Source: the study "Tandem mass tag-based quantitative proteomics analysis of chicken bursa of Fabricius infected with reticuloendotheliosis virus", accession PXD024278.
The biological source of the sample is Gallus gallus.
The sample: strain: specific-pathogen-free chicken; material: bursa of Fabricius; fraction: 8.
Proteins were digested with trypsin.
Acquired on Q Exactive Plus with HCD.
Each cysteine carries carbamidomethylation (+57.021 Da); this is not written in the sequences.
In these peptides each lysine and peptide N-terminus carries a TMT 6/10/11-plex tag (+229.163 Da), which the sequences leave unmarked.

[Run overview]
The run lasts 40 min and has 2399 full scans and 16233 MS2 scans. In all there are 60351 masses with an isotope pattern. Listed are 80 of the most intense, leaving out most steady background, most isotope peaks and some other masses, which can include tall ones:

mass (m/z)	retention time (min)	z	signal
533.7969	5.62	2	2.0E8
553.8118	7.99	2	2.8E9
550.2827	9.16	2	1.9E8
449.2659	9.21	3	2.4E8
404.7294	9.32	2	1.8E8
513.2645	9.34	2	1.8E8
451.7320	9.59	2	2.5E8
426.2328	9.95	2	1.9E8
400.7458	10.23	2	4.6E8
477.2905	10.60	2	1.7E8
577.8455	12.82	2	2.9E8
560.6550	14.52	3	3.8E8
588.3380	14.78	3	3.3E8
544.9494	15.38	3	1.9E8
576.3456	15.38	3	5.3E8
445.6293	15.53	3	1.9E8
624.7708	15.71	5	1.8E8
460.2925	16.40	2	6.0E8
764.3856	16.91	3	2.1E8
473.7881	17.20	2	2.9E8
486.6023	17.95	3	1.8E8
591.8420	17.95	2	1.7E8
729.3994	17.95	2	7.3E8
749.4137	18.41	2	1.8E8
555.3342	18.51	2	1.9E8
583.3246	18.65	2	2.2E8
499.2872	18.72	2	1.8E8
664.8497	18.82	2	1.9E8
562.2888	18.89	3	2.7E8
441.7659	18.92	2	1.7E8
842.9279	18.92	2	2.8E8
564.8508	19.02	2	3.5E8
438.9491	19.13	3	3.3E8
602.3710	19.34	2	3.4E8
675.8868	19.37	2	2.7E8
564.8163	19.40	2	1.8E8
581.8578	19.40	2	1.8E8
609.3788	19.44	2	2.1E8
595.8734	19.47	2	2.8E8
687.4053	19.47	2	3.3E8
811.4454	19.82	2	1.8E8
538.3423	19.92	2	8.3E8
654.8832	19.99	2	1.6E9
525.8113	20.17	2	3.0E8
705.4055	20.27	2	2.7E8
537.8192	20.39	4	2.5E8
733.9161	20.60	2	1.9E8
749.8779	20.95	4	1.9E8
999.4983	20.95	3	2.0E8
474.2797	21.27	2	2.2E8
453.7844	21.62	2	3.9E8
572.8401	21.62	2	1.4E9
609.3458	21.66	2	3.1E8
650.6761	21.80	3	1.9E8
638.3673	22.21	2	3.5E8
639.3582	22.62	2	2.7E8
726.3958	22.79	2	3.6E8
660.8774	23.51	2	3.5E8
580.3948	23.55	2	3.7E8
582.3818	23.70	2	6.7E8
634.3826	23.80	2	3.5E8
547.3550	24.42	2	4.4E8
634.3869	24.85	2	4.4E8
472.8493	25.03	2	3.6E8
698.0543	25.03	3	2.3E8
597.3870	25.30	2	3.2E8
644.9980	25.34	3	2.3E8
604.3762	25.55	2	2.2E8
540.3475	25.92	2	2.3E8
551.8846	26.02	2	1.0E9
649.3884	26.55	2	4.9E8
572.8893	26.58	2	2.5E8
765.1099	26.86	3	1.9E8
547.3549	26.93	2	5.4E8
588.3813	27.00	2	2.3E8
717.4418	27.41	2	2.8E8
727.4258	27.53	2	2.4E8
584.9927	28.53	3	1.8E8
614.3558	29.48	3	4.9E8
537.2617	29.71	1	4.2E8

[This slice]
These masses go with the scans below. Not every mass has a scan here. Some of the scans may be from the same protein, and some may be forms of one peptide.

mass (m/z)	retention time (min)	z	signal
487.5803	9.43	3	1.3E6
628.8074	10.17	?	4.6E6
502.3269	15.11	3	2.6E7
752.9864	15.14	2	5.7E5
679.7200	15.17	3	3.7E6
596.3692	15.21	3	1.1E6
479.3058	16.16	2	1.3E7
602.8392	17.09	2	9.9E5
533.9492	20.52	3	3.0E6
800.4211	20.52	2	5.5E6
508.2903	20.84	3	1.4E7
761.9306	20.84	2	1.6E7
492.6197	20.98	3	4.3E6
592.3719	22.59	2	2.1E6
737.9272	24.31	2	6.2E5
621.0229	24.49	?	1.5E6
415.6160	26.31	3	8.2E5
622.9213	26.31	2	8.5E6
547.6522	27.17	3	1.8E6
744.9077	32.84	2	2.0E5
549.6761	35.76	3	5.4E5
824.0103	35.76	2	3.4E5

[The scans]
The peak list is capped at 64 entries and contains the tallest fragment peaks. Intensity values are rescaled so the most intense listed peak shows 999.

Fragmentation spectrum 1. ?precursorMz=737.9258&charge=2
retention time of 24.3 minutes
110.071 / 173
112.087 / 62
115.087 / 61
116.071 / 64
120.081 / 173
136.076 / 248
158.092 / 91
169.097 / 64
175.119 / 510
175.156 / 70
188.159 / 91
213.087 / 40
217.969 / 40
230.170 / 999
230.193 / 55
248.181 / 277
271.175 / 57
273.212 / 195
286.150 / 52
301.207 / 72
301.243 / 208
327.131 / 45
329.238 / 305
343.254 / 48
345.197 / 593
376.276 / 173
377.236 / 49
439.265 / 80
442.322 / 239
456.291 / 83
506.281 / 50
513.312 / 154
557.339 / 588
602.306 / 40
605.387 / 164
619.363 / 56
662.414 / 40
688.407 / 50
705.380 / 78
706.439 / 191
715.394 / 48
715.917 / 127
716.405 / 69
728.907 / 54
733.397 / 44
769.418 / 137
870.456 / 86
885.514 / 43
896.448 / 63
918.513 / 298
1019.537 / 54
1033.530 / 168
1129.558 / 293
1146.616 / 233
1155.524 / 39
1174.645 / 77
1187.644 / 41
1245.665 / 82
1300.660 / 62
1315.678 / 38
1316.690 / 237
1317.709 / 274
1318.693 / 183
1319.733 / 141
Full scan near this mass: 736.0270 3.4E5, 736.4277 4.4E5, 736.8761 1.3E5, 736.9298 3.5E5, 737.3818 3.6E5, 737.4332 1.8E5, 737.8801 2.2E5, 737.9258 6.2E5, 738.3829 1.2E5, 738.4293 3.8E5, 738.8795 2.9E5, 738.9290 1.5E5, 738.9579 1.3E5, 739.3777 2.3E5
Peaks accounted for: 175.119 is y(1) +R, 456.291 is y(4) +PAI, 557.339 is y(5) +T, 769.418 is y(7) +PD, 870.456 is y(8) +T, 1033.530 is y(9) +Y, 1146.616 is y(10) +L, 329.238 is b(1) +V, 442.322 is b(2) +L, 605.387 is b(3) +Y, 706.439 is b(4) +T, 918.513 is b(6) +PD, 1187.644 is b(9) +TPA, 158.092 is y(1)-NH3, 271.175 is y(2)-NH3, 439.265 is y(4)-NH3, 301.243 is a(1), 112.087 is imm(R-NH3), 136.076 is imm(Y), 230.170 is tag ion
Top candidate: VLYTPDTPAIR (99%)
From: P-type phospholipid transporter (ABCA1, A0A8V0YUL4)

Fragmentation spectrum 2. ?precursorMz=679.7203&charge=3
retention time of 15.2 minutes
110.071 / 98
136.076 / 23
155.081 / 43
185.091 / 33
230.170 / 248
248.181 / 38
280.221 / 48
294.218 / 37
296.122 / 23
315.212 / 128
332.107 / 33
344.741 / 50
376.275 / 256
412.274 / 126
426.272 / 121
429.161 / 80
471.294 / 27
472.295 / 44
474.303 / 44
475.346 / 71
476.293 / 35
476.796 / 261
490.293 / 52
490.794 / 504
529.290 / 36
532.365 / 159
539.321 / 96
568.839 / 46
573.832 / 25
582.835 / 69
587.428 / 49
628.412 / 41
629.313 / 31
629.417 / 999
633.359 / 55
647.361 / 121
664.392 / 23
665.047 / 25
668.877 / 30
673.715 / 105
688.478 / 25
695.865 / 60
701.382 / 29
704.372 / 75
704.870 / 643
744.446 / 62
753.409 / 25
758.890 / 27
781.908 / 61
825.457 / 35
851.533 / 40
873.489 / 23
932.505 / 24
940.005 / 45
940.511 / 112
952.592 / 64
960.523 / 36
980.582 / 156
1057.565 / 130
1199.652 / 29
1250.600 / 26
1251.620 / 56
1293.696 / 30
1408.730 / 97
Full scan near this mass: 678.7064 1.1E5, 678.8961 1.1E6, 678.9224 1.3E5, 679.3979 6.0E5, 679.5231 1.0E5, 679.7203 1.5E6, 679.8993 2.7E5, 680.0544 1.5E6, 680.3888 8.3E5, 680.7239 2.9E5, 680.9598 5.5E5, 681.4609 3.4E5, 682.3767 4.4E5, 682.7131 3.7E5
Peaks accounted for: 376.275 is y(1) +K, 475.346 is y(2) +V, 532.365 is y(3) +G, 629.417 is y(4) +P, 315.212 is y(4)++, 744.446 is y(5) +D, 873.489 is y(6) +E, 960.523 is y(7) +S, 1057.565 is y(8) +P, 529.290 is y(8)++, 587.428 is b(1) +K, 294.218 is b(1)++, 688.478 is b(2) +T, 344.741 is b(2)++, 851.533 is b(3) +Y, 426.272 is b(3)++, 980.582 is b(4) +E, 490.794 is b(4)++, 539.321 is b(5)++ +P, 582.835 is b(6)++ +S, 1293.696 is b(7) +E, 647.361 is b(7)++, 1408.730 is b(8) +D, 704.870 is b(8)++, 781.908 is b(10)++ +PG, 573.832 is b(6)-H2O++, 695.865 is b(8)-H2O++, 952.592 is a(4), 673.715 is parent-H2O+++, 155.081 is internal PG, 185.091 is internal PS, 332.107 is internal SED, 429.161 is internal PSED, 136.076 is imm(Y), 230.170 is tag ion
Top candidate: KTYEPSEDPGVK (99%)
From: Transaldolase (TALDO1, A0A1D5PC23)

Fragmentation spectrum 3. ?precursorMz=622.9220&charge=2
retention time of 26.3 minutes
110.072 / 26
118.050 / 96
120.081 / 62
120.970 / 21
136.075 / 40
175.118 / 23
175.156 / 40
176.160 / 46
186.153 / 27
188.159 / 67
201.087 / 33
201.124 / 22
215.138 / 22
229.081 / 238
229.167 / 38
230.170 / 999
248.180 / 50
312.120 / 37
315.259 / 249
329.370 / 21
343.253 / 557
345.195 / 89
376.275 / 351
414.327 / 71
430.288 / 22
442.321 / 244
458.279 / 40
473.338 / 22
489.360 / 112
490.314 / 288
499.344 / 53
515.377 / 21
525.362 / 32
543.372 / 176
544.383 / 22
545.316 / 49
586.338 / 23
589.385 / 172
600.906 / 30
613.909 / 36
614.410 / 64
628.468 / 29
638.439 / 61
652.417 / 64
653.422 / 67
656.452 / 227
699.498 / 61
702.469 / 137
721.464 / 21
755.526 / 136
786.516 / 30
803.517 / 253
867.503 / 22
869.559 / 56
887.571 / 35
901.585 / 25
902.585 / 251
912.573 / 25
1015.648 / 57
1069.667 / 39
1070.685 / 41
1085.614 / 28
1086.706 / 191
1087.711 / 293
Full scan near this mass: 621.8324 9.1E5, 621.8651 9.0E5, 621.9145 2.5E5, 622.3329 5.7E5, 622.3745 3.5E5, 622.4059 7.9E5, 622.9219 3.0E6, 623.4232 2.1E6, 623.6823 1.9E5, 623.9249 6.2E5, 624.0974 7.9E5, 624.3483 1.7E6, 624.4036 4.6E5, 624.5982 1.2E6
Peaks accounted for: 376.275 is y(1) +K, 490.314 is y(2) +N, 589.385 is y(3) +V, 702.469 is y(4) +L, 803.517 is y(5) +T, 902.585 is y(6) +V, 343.253 is b(1) +L, 442.321 is b(2) +V, 543.372 is b(3) +T, 656.452 is b(4) +L, 755.526 is b(5) +V, 869.559 is b(6) +N, 525.362 is b(3)-H2O, 638.439 is b(4)-H2O, 315.259 is a(1), 414.327 is a(2), 515.377 is a(3), 613.909 is parent-H2O++, 614.410 is parent-NH3++, 201.124 is internal VT, 215.138 is internal TL, 230.170 is tag ion
Top candidate: LVTLVNK (99%)
From: GTPase-activating protein and VPS9 domain-containing protein 1 (GAPVD1, A0A3Q2TVQ8)

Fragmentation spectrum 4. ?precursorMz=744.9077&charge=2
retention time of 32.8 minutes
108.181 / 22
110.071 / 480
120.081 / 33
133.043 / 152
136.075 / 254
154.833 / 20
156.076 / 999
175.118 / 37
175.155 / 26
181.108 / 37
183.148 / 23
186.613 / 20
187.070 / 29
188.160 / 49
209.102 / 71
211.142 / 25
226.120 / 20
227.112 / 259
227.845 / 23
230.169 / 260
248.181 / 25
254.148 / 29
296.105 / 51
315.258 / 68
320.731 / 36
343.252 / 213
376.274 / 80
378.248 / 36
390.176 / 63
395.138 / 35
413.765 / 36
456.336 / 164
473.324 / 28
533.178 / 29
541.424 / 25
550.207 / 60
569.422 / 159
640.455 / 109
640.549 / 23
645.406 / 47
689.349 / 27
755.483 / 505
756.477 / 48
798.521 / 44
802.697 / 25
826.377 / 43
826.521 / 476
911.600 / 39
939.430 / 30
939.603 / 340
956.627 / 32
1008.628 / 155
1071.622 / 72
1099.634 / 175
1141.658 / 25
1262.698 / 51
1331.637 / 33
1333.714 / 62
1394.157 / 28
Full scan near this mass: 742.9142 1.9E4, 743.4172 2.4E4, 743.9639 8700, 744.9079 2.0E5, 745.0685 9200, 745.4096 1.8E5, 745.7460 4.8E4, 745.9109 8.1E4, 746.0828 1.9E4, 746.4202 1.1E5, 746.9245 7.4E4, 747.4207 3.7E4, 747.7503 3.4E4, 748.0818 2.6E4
Peaks accounted for: 156.076 is y(1) +H, 227.112 is y(2) +A, 390.176 is y(3) +Y, 550.207 is y(4) +C, 343.252 is b(1) +L, 456.336 is b(2) +L, 569.422 is b(3) +L, 640.455 is b(4) +A, 755.483 is b(5) +D, 826.521 is b(6) +A, 939.603 is b(7) +L, 1099.634 is b(8) +C, 1262.698 is b(9) +Y, 209.102 is y(2)-H2O, 315.258 is a(1), 541.424 is a(3), 798.521 is a(6), 187.070 is internal AD, 395.138 is internal CYA, 110.071 is imm(H), 133.043 is imm(C(cam)), 136.075 is imm(Y), 230.169 is tag ion
Top candidate: LLLADALCYAH (99%)
From: Cytosol aminopeptidase (LAP3, A0A8V0YG48)

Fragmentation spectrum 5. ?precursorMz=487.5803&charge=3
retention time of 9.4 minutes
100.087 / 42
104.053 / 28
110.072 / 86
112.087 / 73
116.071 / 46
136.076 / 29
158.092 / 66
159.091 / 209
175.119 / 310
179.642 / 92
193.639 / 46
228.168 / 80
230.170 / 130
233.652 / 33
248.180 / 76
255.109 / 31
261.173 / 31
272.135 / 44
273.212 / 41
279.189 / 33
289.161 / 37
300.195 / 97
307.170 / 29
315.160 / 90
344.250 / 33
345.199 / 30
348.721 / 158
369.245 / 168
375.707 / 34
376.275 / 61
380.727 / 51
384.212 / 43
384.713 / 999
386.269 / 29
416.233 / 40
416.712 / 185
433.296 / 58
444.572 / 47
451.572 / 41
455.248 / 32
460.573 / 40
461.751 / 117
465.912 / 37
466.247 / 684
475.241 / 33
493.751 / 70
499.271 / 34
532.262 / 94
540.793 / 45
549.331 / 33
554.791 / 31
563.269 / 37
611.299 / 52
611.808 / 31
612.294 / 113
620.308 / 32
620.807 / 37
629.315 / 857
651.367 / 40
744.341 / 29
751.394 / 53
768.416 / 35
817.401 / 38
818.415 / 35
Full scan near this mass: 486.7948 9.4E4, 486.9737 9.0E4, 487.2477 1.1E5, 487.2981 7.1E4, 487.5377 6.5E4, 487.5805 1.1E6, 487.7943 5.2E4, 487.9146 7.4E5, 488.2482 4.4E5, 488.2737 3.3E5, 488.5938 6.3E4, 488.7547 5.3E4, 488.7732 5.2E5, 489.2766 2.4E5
Peaks accounted for: 175.119 is y(1) +R, 289.161 is y(2) +N, 475.241 is y(3) +W, 532.262 is y(4) +G, 629.315 is y(5) +P, 315.160 is y(5)++, 744.341 is y(6) +D, 386.269 is b(1) +R, 193.639 is b(1)++, 416.712 is b(5)++, 493.751 is b(7)++ +PG, 158.092 is y(1)-NH3, 272.135 is y(2)-NH3, 612.294 is y(5)-NH3, 233.652 is b(2)-NH3++, 307.170 is b(3)-NH3++, 768.416 is b(5)-CH4SO, 466.247 is parent-CH4SO+++, 104.053 is imm(M), 112.087 is imm(R-NH3), 159.091 is imm(W), 230.170 is tag ion
Top candidate: RPM[+15.9949]SDPGWNR (99%)
From: GTPase-activating protein and VPS9 domain-containing protein 1 (GAPVD1, A0A3Q2TVQ8)

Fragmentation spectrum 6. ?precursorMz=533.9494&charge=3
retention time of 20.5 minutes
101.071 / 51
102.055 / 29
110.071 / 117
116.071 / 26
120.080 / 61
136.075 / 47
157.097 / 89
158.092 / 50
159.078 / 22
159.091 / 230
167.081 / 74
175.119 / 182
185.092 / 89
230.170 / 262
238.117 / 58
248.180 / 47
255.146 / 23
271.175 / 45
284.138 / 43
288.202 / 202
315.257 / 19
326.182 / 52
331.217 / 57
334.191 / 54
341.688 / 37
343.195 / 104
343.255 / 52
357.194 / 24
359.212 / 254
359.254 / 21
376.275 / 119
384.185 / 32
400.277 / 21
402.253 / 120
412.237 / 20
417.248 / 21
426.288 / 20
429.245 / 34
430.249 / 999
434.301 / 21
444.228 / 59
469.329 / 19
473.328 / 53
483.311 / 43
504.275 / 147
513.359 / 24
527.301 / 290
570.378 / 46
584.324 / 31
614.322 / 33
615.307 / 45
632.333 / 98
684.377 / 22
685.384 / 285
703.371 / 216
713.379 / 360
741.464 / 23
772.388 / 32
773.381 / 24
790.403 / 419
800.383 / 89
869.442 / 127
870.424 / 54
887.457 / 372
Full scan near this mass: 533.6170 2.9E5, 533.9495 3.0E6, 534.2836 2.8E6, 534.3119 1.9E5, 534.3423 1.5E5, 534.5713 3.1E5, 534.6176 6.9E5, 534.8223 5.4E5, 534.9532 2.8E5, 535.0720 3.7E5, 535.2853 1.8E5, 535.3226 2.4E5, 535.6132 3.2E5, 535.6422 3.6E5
Peaks accounted for: 175.119 is y(1) +R, 288.202 is y(2) +I, 417.248 is y(3) +E, 504.275 is y(4) +S, 632.333 is y(5) +Q, 703.371 is y(6) +A, 790.403 is y(7) +S, 887.457 is y(8) +P, 444.228 is y(8)++, 359.212 is b(1) +E, 430.249 is b(2) +A, 527.301 is b(3) +P, 713.379 is b(4) +W, 158.092 is y(1)-NH3, 271.175 is y(2)-NH3, 614.322 is y(5)-H2O, 615.307 is y(5)-NH3, 772.388 is y(7)-H2O, 773.381 is y(7)-NH3, 869.442 is y(8)-H2O, 870.424 is y(8)-NH3, 412.237 is b(2)-H2O, 331.217 is a(1), 402.253 is a(2), 685.384 is a(4), 157.097 is internal PS-CO, 167.081 is internal PS-H2O, 185.092 is internal PS, 284.138 is internal PW, 384.185 is internal PSAQ, 101.071 is imm(Q), 102.055 is imm(E), 159.091 is imm(W), 230.170 is tag ion
Top candidate: EAPWPSAQSEIR (99%)
From: GTPase-activating protein and VPS9 domain-containing protein 1 (GAPVD1, A0A3Q2TVQ8)

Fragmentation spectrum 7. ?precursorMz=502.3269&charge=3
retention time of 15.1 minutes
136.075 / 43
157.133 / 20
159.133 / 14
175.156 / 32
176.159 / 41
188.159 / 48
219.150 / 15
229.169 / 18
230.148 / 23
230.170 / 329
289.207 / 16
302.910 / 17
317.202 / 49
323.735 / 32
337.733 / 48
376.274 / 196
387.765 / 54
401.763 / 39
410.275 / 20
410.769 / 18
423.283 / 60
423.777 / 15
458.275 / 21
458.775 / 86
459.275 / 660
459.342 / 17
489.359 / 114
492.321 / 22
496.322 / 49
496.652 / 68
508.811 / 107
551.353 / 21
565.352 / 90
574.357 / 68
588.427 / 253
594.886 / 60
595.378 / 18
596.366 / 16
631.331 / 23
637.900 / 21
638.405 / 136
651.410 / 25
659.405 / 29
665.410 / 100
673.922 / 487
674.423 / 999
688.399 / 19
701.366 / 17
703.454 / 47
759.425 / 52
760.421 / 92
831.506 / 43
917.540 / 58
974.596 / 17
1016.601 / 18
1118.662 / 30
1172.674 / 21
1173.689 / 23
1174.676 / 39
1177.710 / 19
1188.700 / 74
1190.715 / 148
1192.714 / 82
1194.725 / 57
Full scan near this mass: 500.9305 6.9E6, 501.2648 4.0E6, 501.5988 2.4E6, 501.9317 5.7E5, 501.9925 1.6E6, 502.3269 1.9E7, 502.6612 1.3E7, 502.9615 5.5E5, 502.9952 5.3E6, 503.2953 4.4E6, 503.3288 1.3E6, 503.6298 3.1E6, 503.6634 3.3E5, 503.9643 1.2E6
Peaks accounted for: 376.274 is y(1) +K, 489.359 is y(2) +L, 588.427 is y(3) +V, 703.454 is y(4) +D, 831.506 is y(5) +Q, 594.886 is y(6)++ +K, 317.202 is b(1) +S, 337.733 is b(2)++ +K, 401.763 is b(3)++ +Q, 917.540 is b(4) +D, 459.275 is b(4)++, 508.811 is b(5)++ +V, 565.352 is b(6)++ +L, 289.207 is a(1), 496.322 is parent-H2O+++, 496.652 is parent-NH3+++, 230.170 is tag ion
Top candidate: SKQDVLK (99%)
From: Protein kinase C and casein kinase substrate in neurons protein 2 (PACSIN2, O13154)

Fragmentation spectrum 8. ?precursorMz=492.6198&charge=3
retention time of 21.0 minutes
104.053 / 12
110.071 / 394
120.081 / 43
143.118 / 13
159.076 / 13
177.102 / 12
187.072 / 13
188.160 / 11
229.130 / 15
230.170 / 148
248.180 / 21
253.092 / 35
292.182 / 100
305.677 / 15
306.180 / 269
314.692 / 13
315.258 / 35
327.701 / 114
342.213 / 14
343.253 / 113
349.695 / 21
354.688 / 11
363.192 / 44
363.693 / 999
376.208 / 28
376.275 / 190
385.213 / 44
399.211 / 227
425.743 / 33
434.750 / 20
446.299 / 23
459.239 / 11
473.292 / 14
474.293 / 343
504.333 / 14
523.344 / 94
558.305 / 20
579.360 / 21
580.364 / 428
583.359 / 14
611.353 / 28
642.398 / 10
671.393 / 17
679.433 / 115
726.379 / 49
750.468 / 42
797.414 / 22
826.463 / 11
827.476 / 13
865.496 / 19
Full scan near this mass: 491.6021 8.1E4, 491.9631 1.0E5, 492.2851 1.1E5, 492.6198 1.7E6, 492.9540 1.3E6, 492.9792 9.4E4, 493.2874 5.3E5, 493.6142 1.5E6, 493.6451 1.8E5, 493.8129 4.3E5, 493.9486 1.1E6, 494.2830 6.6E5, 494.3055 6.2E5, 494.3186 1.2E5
Peaks accounted for: 376.275 is y(1) +K, 523.344 is y(2) +F, 580.364 is y(3) +G, 679.433 is y(4) +V, 750.468 is y(5) +A, 865.496 is y(6) +D, 343.253 is b(1) +I, 474.293 is b(2) +M, 611.353 is b(3) +H, 306.180 is b(3)++, 726.379 is b(4) +D, 363.693 is b(4)++, 797.414 is b(5) +A, 399.211 is b(5)++, 354.688 is b(4)-H2O++, 315.258 is a(1), 446.299 is a(2), 583.359 is a(3), 159.076 is internal DA-CO, 187.072 is internal DA, 253.092 is internal HD, 104.053 is imm(M), 110.071 is imm(H), 120.081 is imm(F), 230.170 is tag ion
Top candidate: IMHDAVGFK (99%)
From: Bis(monoacylglycero)phosphate synthase CLN5 (CLN5, A0A8V0X8Q2)

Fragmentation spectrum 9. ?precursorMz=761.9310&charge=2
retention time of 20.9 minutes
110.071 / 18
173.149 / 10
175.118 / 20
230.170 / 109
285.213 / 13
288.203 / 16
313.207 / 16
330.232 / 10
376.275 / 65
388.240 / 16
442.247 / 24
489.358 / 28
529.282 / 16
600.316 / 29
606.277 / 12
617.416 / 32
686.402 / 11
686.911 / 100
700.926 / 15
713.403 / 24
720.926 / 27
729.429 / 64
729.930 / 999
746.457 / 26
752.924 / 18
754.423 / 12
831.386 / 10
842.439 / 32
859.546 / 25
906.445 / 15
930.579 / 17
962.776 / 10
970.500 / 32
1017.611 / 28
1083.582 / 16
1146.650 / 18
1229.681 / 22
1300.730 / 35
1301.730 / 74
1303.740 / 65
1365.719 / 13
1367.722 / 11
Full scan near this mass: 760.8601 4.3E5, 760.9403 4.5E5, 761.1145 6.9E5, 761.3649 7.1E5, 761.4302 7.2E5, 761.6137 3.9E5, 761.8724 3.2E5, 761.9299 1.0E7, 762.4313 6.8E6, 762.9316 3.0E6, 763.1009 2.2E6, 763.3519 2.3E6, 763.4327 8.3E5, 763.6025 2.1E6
Peaks accounted for: 376.275 is y(1) +K, 489.358 is y(2) +L, 617.416 is y(3) +Q, 746.457 is y(4) +E, 859.546 is y(5) +L, 930.579 is y(6) +A, 1017.611 is y(7) +S, 1146.650 is y(8) +E, 906.445 is b(6), 729.429 is y(4)-NH3, 442.247 is b(2)-CH4SO, 529.282 is b(3)-CH4SO, 600.316 is b(4)-CH4SO, 713.403 is b(5)-CH4SO, 842.439 is b(6)-CH4SO, 970.500 is b(7)-CH4SO, 1083.582 is b(8)-CH4SO, 729.930 is parent-CH4SO++, 752.924 is parent-H2O++, 230.170 is tag ion
Top candidate: M[+15.9949]ESALEQLK (99%)
From: Transaldolase (TALDO1, A0A1D5PC23)

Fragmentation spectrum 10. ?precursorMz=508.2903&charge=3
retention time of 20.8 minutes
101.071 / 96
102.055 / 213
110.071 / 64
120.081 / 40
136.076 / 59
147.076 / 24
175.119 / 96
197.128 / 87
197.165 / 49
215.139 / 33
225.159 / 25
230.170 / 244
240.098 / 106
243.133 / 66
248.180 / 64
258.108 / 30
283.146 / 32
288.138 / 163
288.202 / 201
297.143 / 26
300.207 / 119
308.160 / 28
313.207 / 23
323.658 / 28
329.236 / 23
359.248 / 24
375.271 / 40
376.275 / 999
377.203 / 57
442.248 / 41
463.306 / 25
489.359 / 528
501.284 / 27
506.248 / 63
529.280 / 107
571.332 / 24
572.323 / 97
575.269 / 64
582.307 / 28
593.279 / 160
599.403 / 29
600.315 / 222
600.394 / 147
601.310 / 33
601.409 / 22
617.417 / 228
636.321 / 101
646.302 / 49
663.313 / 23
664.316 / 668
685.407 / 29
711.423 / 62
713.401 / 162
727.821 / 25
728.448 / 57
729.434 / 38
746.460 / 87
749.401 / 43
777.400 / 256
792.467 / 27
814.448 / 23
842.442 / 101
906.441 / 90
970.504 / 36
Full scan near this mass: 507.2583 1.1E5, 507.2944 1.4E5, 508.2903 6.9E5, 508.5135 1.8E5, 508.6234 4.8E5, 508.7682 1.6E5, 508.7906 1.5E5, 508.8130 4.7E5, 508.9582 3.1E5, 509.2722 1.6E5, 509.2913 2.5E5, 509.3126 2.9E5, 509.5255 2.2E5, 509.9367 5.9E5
The same neutral mass as scan 9, in a different charge state and at about the same time. The peaks in common include scan 9's b(6), y(1), y(2), y(3) and y(4).
Peaks accounted for: 376.275 is y(1) +K, 489.359 is y(2) +L, 617.417 is y(3) +Q, 746.460 is y(4) +E, 377.203 is b(1) +M[+15.9949], 506.248 is b(2) +E, 593.279 is b(3) +S, 664.316 is b(4) +A, 777.400 is b(5) +L, 906.441 is b(6) +E, 359.248 is y(1)-NH3, 599.403 is y(3)-H2O, 600.394 is y(3)-NH3, 728.448 is y(4)-H2O, 729.434 is y(4)-NH3, 442.248 is b(2)-CH4SO, 529.280 is b(3)-CH4SO, 575.269 is b(3)-H2O, 600.315 is b(4)-CH4SO, 646.302 is b(4)-H2O, 713.401 is b(5)-CH4SO, 842.442 is b(6)-CH4SO, 970.504 is b(7)-CH4SO, 636.321 is a(4), 749.401 is a(5), 215.139 is internal LE-CO, 240.098 is internal EQ-H2O, 243.133 is internal LE, 258.108 is internal EQ, 101.071 is imm(Q), 102.055 is imm(E), 230.170 is tag ion
Top candidate: M[+15.9949]ESALEQLK (99%)
From: Transaldolase (TALDO1, A0A1D5PC23)

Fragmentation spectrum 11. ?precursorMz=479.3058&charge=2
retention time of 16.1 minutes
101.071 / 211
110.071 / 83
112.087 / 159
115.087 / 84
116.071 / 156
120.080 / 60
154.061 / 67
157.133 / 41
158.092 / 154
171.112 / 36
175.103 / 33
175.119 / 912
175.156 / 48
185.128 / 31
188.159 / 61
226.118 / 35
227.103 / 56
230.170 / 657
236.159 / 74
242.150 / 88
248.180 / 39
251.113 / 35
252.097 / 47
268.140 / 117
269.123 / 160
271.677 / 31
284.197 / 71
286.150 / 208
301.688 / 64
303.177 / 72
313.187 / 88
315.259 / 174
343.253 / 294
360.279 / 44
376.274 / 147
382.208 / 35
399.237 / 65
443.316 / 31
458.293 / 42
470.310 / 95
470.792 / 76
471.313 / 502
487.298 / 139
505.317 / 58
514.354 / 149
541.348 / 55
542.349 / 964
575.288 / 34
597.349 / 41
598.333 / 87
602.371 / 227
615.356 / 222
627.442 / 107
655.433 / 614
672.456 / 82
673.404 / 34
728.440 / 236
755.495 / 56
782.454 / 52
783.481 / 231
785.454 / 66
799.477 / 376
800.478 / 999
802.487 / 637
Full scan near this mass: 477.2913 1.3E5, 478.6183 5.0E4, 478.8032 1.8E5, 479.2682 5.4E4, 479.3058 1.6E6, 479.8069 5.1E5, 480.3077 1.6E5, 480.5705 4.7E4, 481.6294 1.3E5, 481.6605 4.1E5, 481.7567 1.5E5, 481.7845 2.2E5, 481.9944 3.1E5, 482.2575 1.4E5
Peaks accounted for: nothing assigned
Top candidate: unknown

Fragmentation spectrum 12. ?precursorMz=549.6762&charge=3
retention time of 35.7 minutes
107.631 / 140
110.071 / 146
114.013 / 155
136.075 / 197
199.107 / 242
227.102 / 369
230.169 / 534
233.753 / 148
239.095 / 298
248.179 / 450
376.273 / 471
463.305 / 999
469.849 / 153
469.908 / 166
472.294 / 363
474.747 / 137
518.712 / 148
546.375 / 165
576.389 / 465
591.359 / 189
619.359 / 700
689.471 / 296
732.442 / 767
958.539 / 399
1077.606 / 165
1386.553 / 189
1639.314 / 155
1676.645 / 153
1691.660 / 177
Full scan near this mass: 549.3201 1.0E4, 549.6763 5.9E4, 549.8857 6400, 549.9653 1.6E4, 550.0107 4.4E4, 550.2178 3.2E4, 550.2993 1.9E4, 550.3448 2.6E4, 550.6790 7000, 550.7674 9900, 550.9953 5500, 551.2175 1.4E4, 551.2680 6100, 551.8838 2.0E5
Peaks accounted for: 376.273 is y(1) +K, 463.305 is y(2) +S, 576.389 is y(3) +L, 689.471 is y(4) +L, 472.294 is b(2) +EL, 619.359 is b(3) +F, 732.442 is b(4) +L, 958.539 is b(6) +PE, 199.107 is internal PE-CO, 227.102 is internal PE, 230.169 is tag ion
Top candidate: ELFLPELLSK (99%)
From: BTB domain-containing protein (RCJMB04_31c15, Q5ZI24)

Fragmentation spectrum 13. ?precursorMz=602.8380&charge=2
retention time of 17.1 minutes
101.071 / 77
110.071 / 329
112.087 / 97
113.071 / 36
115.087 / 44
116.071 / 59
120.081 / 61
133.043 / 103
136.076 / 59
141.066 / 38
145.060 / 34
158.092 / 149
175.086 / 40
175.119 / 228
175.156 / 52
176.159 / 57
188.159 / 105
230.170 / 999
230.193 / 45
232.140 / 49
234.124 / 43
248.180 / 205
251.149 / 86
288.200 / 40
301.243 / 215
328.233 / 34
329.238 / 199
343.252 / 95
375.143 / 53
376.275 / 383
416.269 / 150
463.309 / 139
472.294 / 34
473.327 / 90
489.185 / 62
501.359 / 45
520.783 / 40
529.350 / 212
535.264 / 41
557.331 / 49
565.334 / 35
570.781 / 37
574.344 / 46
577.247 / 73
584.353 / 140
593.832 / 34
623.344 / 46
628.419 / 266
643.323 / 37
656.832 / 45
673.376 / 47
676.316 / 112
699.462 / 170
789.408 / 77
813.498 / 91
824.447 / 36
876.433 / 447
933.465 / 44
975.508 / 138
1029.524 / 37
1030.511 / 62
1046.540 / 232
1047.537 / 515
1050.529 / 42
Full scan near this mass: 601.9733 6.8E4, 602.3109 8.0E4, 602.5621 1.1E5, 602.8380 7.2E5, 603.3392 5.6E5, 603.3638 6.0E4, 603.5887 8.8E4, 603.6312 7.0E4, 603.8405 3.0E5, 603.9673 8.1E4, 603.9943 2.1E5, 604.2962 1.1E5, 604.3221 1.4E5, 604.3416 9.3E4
Peaks accounted for: 175.119 is y(1) +R, 232.140 is y(2) +G, 577.247 is y(5) +ANC, 676.316 is y(6) +V, 789.408 is y(7) +L, 876.433 is y(8) +S, 329.238 is b(1) +V, 416.269 is b(2) +S, 529.350 is b(3) +L, 628.419 is b(4) +V, 699.462 is b(5) +A, 813.498 is b(6) +N, 158.092 is y(1)-NH3, 375.143 is y(3)-NH3, 489.185 is y(4)-NH3, 301.243 is a(1), 501.359 is a(3), 593.832 is parent-H2O++, 112.087 is imm(R-NH3), 133.043 is imm(C(cam)), 230.170 is tag ion
Top candidate: VSLVANCGR (99%)
From: BTB domain-containing protein (RCJMB04_31c15, Q5ZI24)

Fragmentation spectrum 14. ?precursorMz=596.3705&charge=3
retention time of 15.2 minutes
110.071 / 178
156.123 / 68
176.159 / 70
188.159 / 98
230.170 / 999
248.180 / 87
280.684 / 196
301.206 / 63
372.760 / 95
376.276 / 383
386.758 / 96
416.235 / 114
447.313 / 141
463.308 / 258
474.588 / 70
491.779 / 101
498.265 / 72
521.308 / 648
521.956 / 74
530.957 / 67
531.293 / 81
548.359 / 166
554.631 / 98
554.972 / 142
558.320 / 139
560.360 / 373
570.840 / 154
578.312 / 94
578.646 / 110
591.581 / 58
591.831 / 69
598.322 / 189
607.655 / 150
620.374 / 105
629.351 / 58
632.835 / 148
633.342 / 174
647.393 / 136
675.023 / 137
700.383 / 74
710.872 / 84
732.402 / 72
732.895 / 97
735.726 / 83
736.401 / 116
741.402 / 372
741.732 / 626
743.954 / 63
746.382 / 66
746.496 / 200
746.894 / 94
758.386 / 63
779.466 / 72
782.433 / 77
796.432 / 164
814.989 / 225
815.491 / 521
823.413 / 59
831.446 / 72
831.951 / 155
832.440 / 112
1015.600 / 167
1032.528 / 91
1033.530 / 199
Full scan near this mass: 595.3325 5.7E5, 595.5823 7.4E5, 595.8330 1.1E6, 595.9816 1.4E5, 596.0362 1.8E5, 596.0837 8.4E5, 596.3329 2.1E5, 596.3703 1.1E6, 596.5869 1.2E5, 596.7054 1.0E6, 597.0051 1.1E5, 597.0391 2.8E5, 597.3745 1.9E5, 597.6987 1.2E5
Peaks accounted for: 376.276 is y(1) +K, 447.313 is y(2) +A, 548.359 is y(3) +T, 746.496 is y(5) +VV, 1015.600 is y(8) +PGD, 743.954 is y(10)++ +NK, 301.206 is b(1) +A, 386.758 is b(3)++ +NK, 521.308 is b(6)++ +PGD, 570.840 is b(7)++ +V, 620.374 is b(8)++ +V, 230.170 is tag ion
Top candidate: ANKPGDVVTAK (99%)
From: Cytosol aminopeptidase (LAP3, A0A8V0YG48)

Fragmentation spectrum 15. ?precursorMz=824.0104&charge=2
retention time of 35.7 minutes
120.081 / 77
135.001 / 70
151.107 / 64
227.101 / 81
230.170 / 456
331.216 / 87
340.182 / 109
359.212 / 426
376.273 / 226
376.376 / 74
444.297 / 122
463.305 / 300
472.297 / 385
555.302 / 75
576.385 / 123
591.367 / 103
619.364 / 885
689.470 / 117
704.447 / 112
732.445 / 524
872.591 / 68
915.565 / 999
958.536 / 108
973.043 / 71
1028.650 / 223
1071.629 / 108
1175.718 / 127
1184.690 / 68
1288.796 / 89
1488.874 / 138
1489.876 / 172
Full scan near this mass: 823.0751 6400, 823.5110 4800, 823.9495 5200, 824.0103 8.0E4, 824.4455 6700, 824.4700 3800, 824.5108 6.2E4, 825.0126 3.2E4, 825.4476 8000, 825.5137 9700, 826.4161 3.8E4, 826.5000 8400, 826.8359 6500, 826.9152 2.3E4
The same neutral mass as scan 12, in a different charge state and at about the same time. The peaks in common include scan 12's b(2), b(3), b(4), b(6), y(1), y(2), y(3) and y(4).
Peaks accounted for: 376.273 is y(1) +K, 463.305 is y(2) +S, 576.385 is y(3) +L, 689.470 is y(4) +L, 915.565 is y(6) +PE, 1028.650 is y(7) +L, 1175.718 is y(8) +F, 1288.796 is y(9) +L, 359.212 is b(1) +E, 472.297 is b(2) +L, 619.364 is b(3) +F, 732.445 is b(4) +L, 958.536 is b(6) +PE, 1071.629 is b(7) +L, 1184.690 is b(8) +L, 331.216 is a(1), 444.297 is a(2), 591.367 is a(3), 704.447 is a(4), 227.101 is internal PE, 340.182 is internal LPE, 120.081 is imm(F), 230.170 is tag ion
Top candidate: ELFLPELLSK (99%)
From: BTB domain-containing protein (RCJMB04_31c15, Q5ZI24)

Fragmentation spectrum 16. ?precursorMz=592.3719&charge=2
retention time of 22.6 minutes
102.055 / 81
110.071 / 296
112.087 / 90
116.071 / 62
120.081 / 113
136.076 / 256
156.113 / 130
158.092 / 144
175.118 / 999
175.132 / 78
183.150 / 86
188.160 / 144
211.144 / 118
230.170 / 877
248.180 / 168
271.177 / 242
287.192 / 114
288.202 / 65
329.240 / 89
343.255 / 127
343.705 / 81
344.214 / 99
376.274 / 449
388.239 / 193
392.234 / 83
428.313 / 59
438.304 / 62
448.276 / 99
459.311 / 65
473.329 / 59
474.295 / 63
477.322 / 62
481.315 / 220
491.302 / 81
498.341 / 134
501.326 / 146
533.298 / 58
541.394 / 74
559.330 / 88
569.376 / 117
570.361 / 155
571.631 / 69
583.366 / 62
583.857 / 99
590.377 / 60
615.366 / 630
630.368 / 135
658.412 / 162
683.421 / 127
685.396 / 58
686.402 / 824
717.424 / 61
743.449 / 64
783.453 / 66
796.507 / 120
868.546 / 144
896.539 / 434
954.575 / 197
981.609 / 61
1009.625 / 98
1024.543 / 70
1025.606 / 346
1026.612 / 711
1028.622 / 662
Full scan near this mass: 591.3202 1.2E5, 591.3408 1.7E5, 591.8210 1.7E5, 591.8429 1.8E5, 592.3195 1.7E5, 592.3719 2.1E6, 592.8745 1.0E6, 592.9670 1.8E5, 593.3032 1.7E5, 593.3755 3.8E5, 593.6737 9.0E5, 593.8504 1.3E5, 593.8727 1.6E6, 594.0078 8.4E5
Peaks accounted for: 175.118 is y(1) +R, 288.202 is y(2) +L, 498.341 is y(4) +PL, 569.376 is y(5) +A, 683.421 is y(6) +N, 796.507 is y(7) +L, 287.192 is b(1) +G, 388.239 is b(2) +T, 501.326 is b(3) +L, 615.366 is b(4) +N, 686.402 is b(5) +A, 783.453 is b(6) +P, 896.539 is b(7) +L, 1009.625 is b(8) +L, 158.092 is y(1)-NH3, 271.177 is y(2)-NH3, 481.315 is y(4)-NH3, 473.329 is a(3), 658.412 is a(5), 868.546 is a(7), 583.366 is parent-H2O++, 583.857 is parent-NH3++, 183.150 is internal PL-CO, 211.144 is internal PL, 112.087 is imm(R-NH3), 230.170 is tag ion
Top candidate: GTLNAPLLR (99%)
From: Epoxide hydrolase 2 (EPHX2, A0A8V0Y5T6)

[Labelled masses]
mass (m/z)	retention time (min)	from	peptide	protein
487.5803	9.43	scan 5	RPM[+15.9949]SDPGWNR	GAPVD1
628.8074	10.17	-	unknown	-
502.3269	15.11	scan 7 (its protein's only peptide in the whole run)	SKQDVLK	PACSIN2 (rests on one peptide)
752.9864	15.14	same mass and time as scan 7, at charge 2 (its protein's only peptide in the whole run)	SKQDVLK	PACSIN2 (rests on one peptide)
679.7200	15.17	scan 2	KTYEPSEDPGVK	TALDO1
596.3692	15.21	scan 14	ANKPGDVVTAK	LAP3
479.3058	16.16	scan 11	unknown	-
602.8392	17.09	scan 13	VSLVANCGR	BTB domain-containing protein (Q5ZI24)
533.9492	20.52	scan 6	EAPWPSAQSEIR	GAPVD1
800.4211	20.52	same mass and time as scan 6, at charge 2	EAPWPSAQSEIR	GAPVD1
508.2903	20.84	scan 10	M[+15.9949]ESALEQLK	TALDO1
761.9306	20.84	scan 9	M[+15.9949]ESALEQLK	TALDO1
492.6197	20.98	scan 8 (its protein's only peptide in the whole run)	IMHDAVGFK	CLN5 (rests on one peptide)
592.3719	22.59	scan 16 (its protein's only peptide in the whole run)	GTLNAPLLR	EPHX2 (rests on one peptide)
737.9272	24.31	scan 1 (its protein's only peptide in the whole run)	VLYTPDTPAIR	ABCA1 (rests on one peptide)
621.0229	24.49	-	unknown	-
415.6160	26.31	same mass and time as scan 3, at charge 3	LVTLVNK	GAPVD1
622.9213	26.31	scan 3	LVTLVNK	GAPVD1
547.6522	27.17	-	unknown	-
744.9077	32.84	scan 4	LLLADALCYAH	LAP3
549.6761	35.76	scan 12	ELFLPELLSK	BTB domain-containing protein (Q5ZI24)
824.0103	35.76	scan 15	ELFLPELLSK	BTB domain-containing protein (Q5ZI24)

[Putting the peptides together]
- Scans 2, 9 and 10: 2 peptides of Transaldolase (TALDO1, A0A1D5PC23). These scans cover residues 11-19 and 204-215 of its 337 residues.
- Scans 3, 5 and 6: 3 peptides of GTPase-activating protein and VPS9 domain-containing protein 1 (GAPVD1, A0A3Q2TVQ8). These scans cover residues 258-264, 938-947 and 1381-1392 of its 1488 residues.
- Scans 4 and 14: 2 peptides of Cytosol aminopeptidase (LAP3, A0A8V0YG48). These scans cover residues 369-379 and 395-405 of its 549 residues.
- Scans 12, 13 and 15: 2 peptides of BTB domain-containing protein (RCJMB04_31c15, Q5ZI24). These scans cover residues 222-231 and 527-535 of its 584 residues.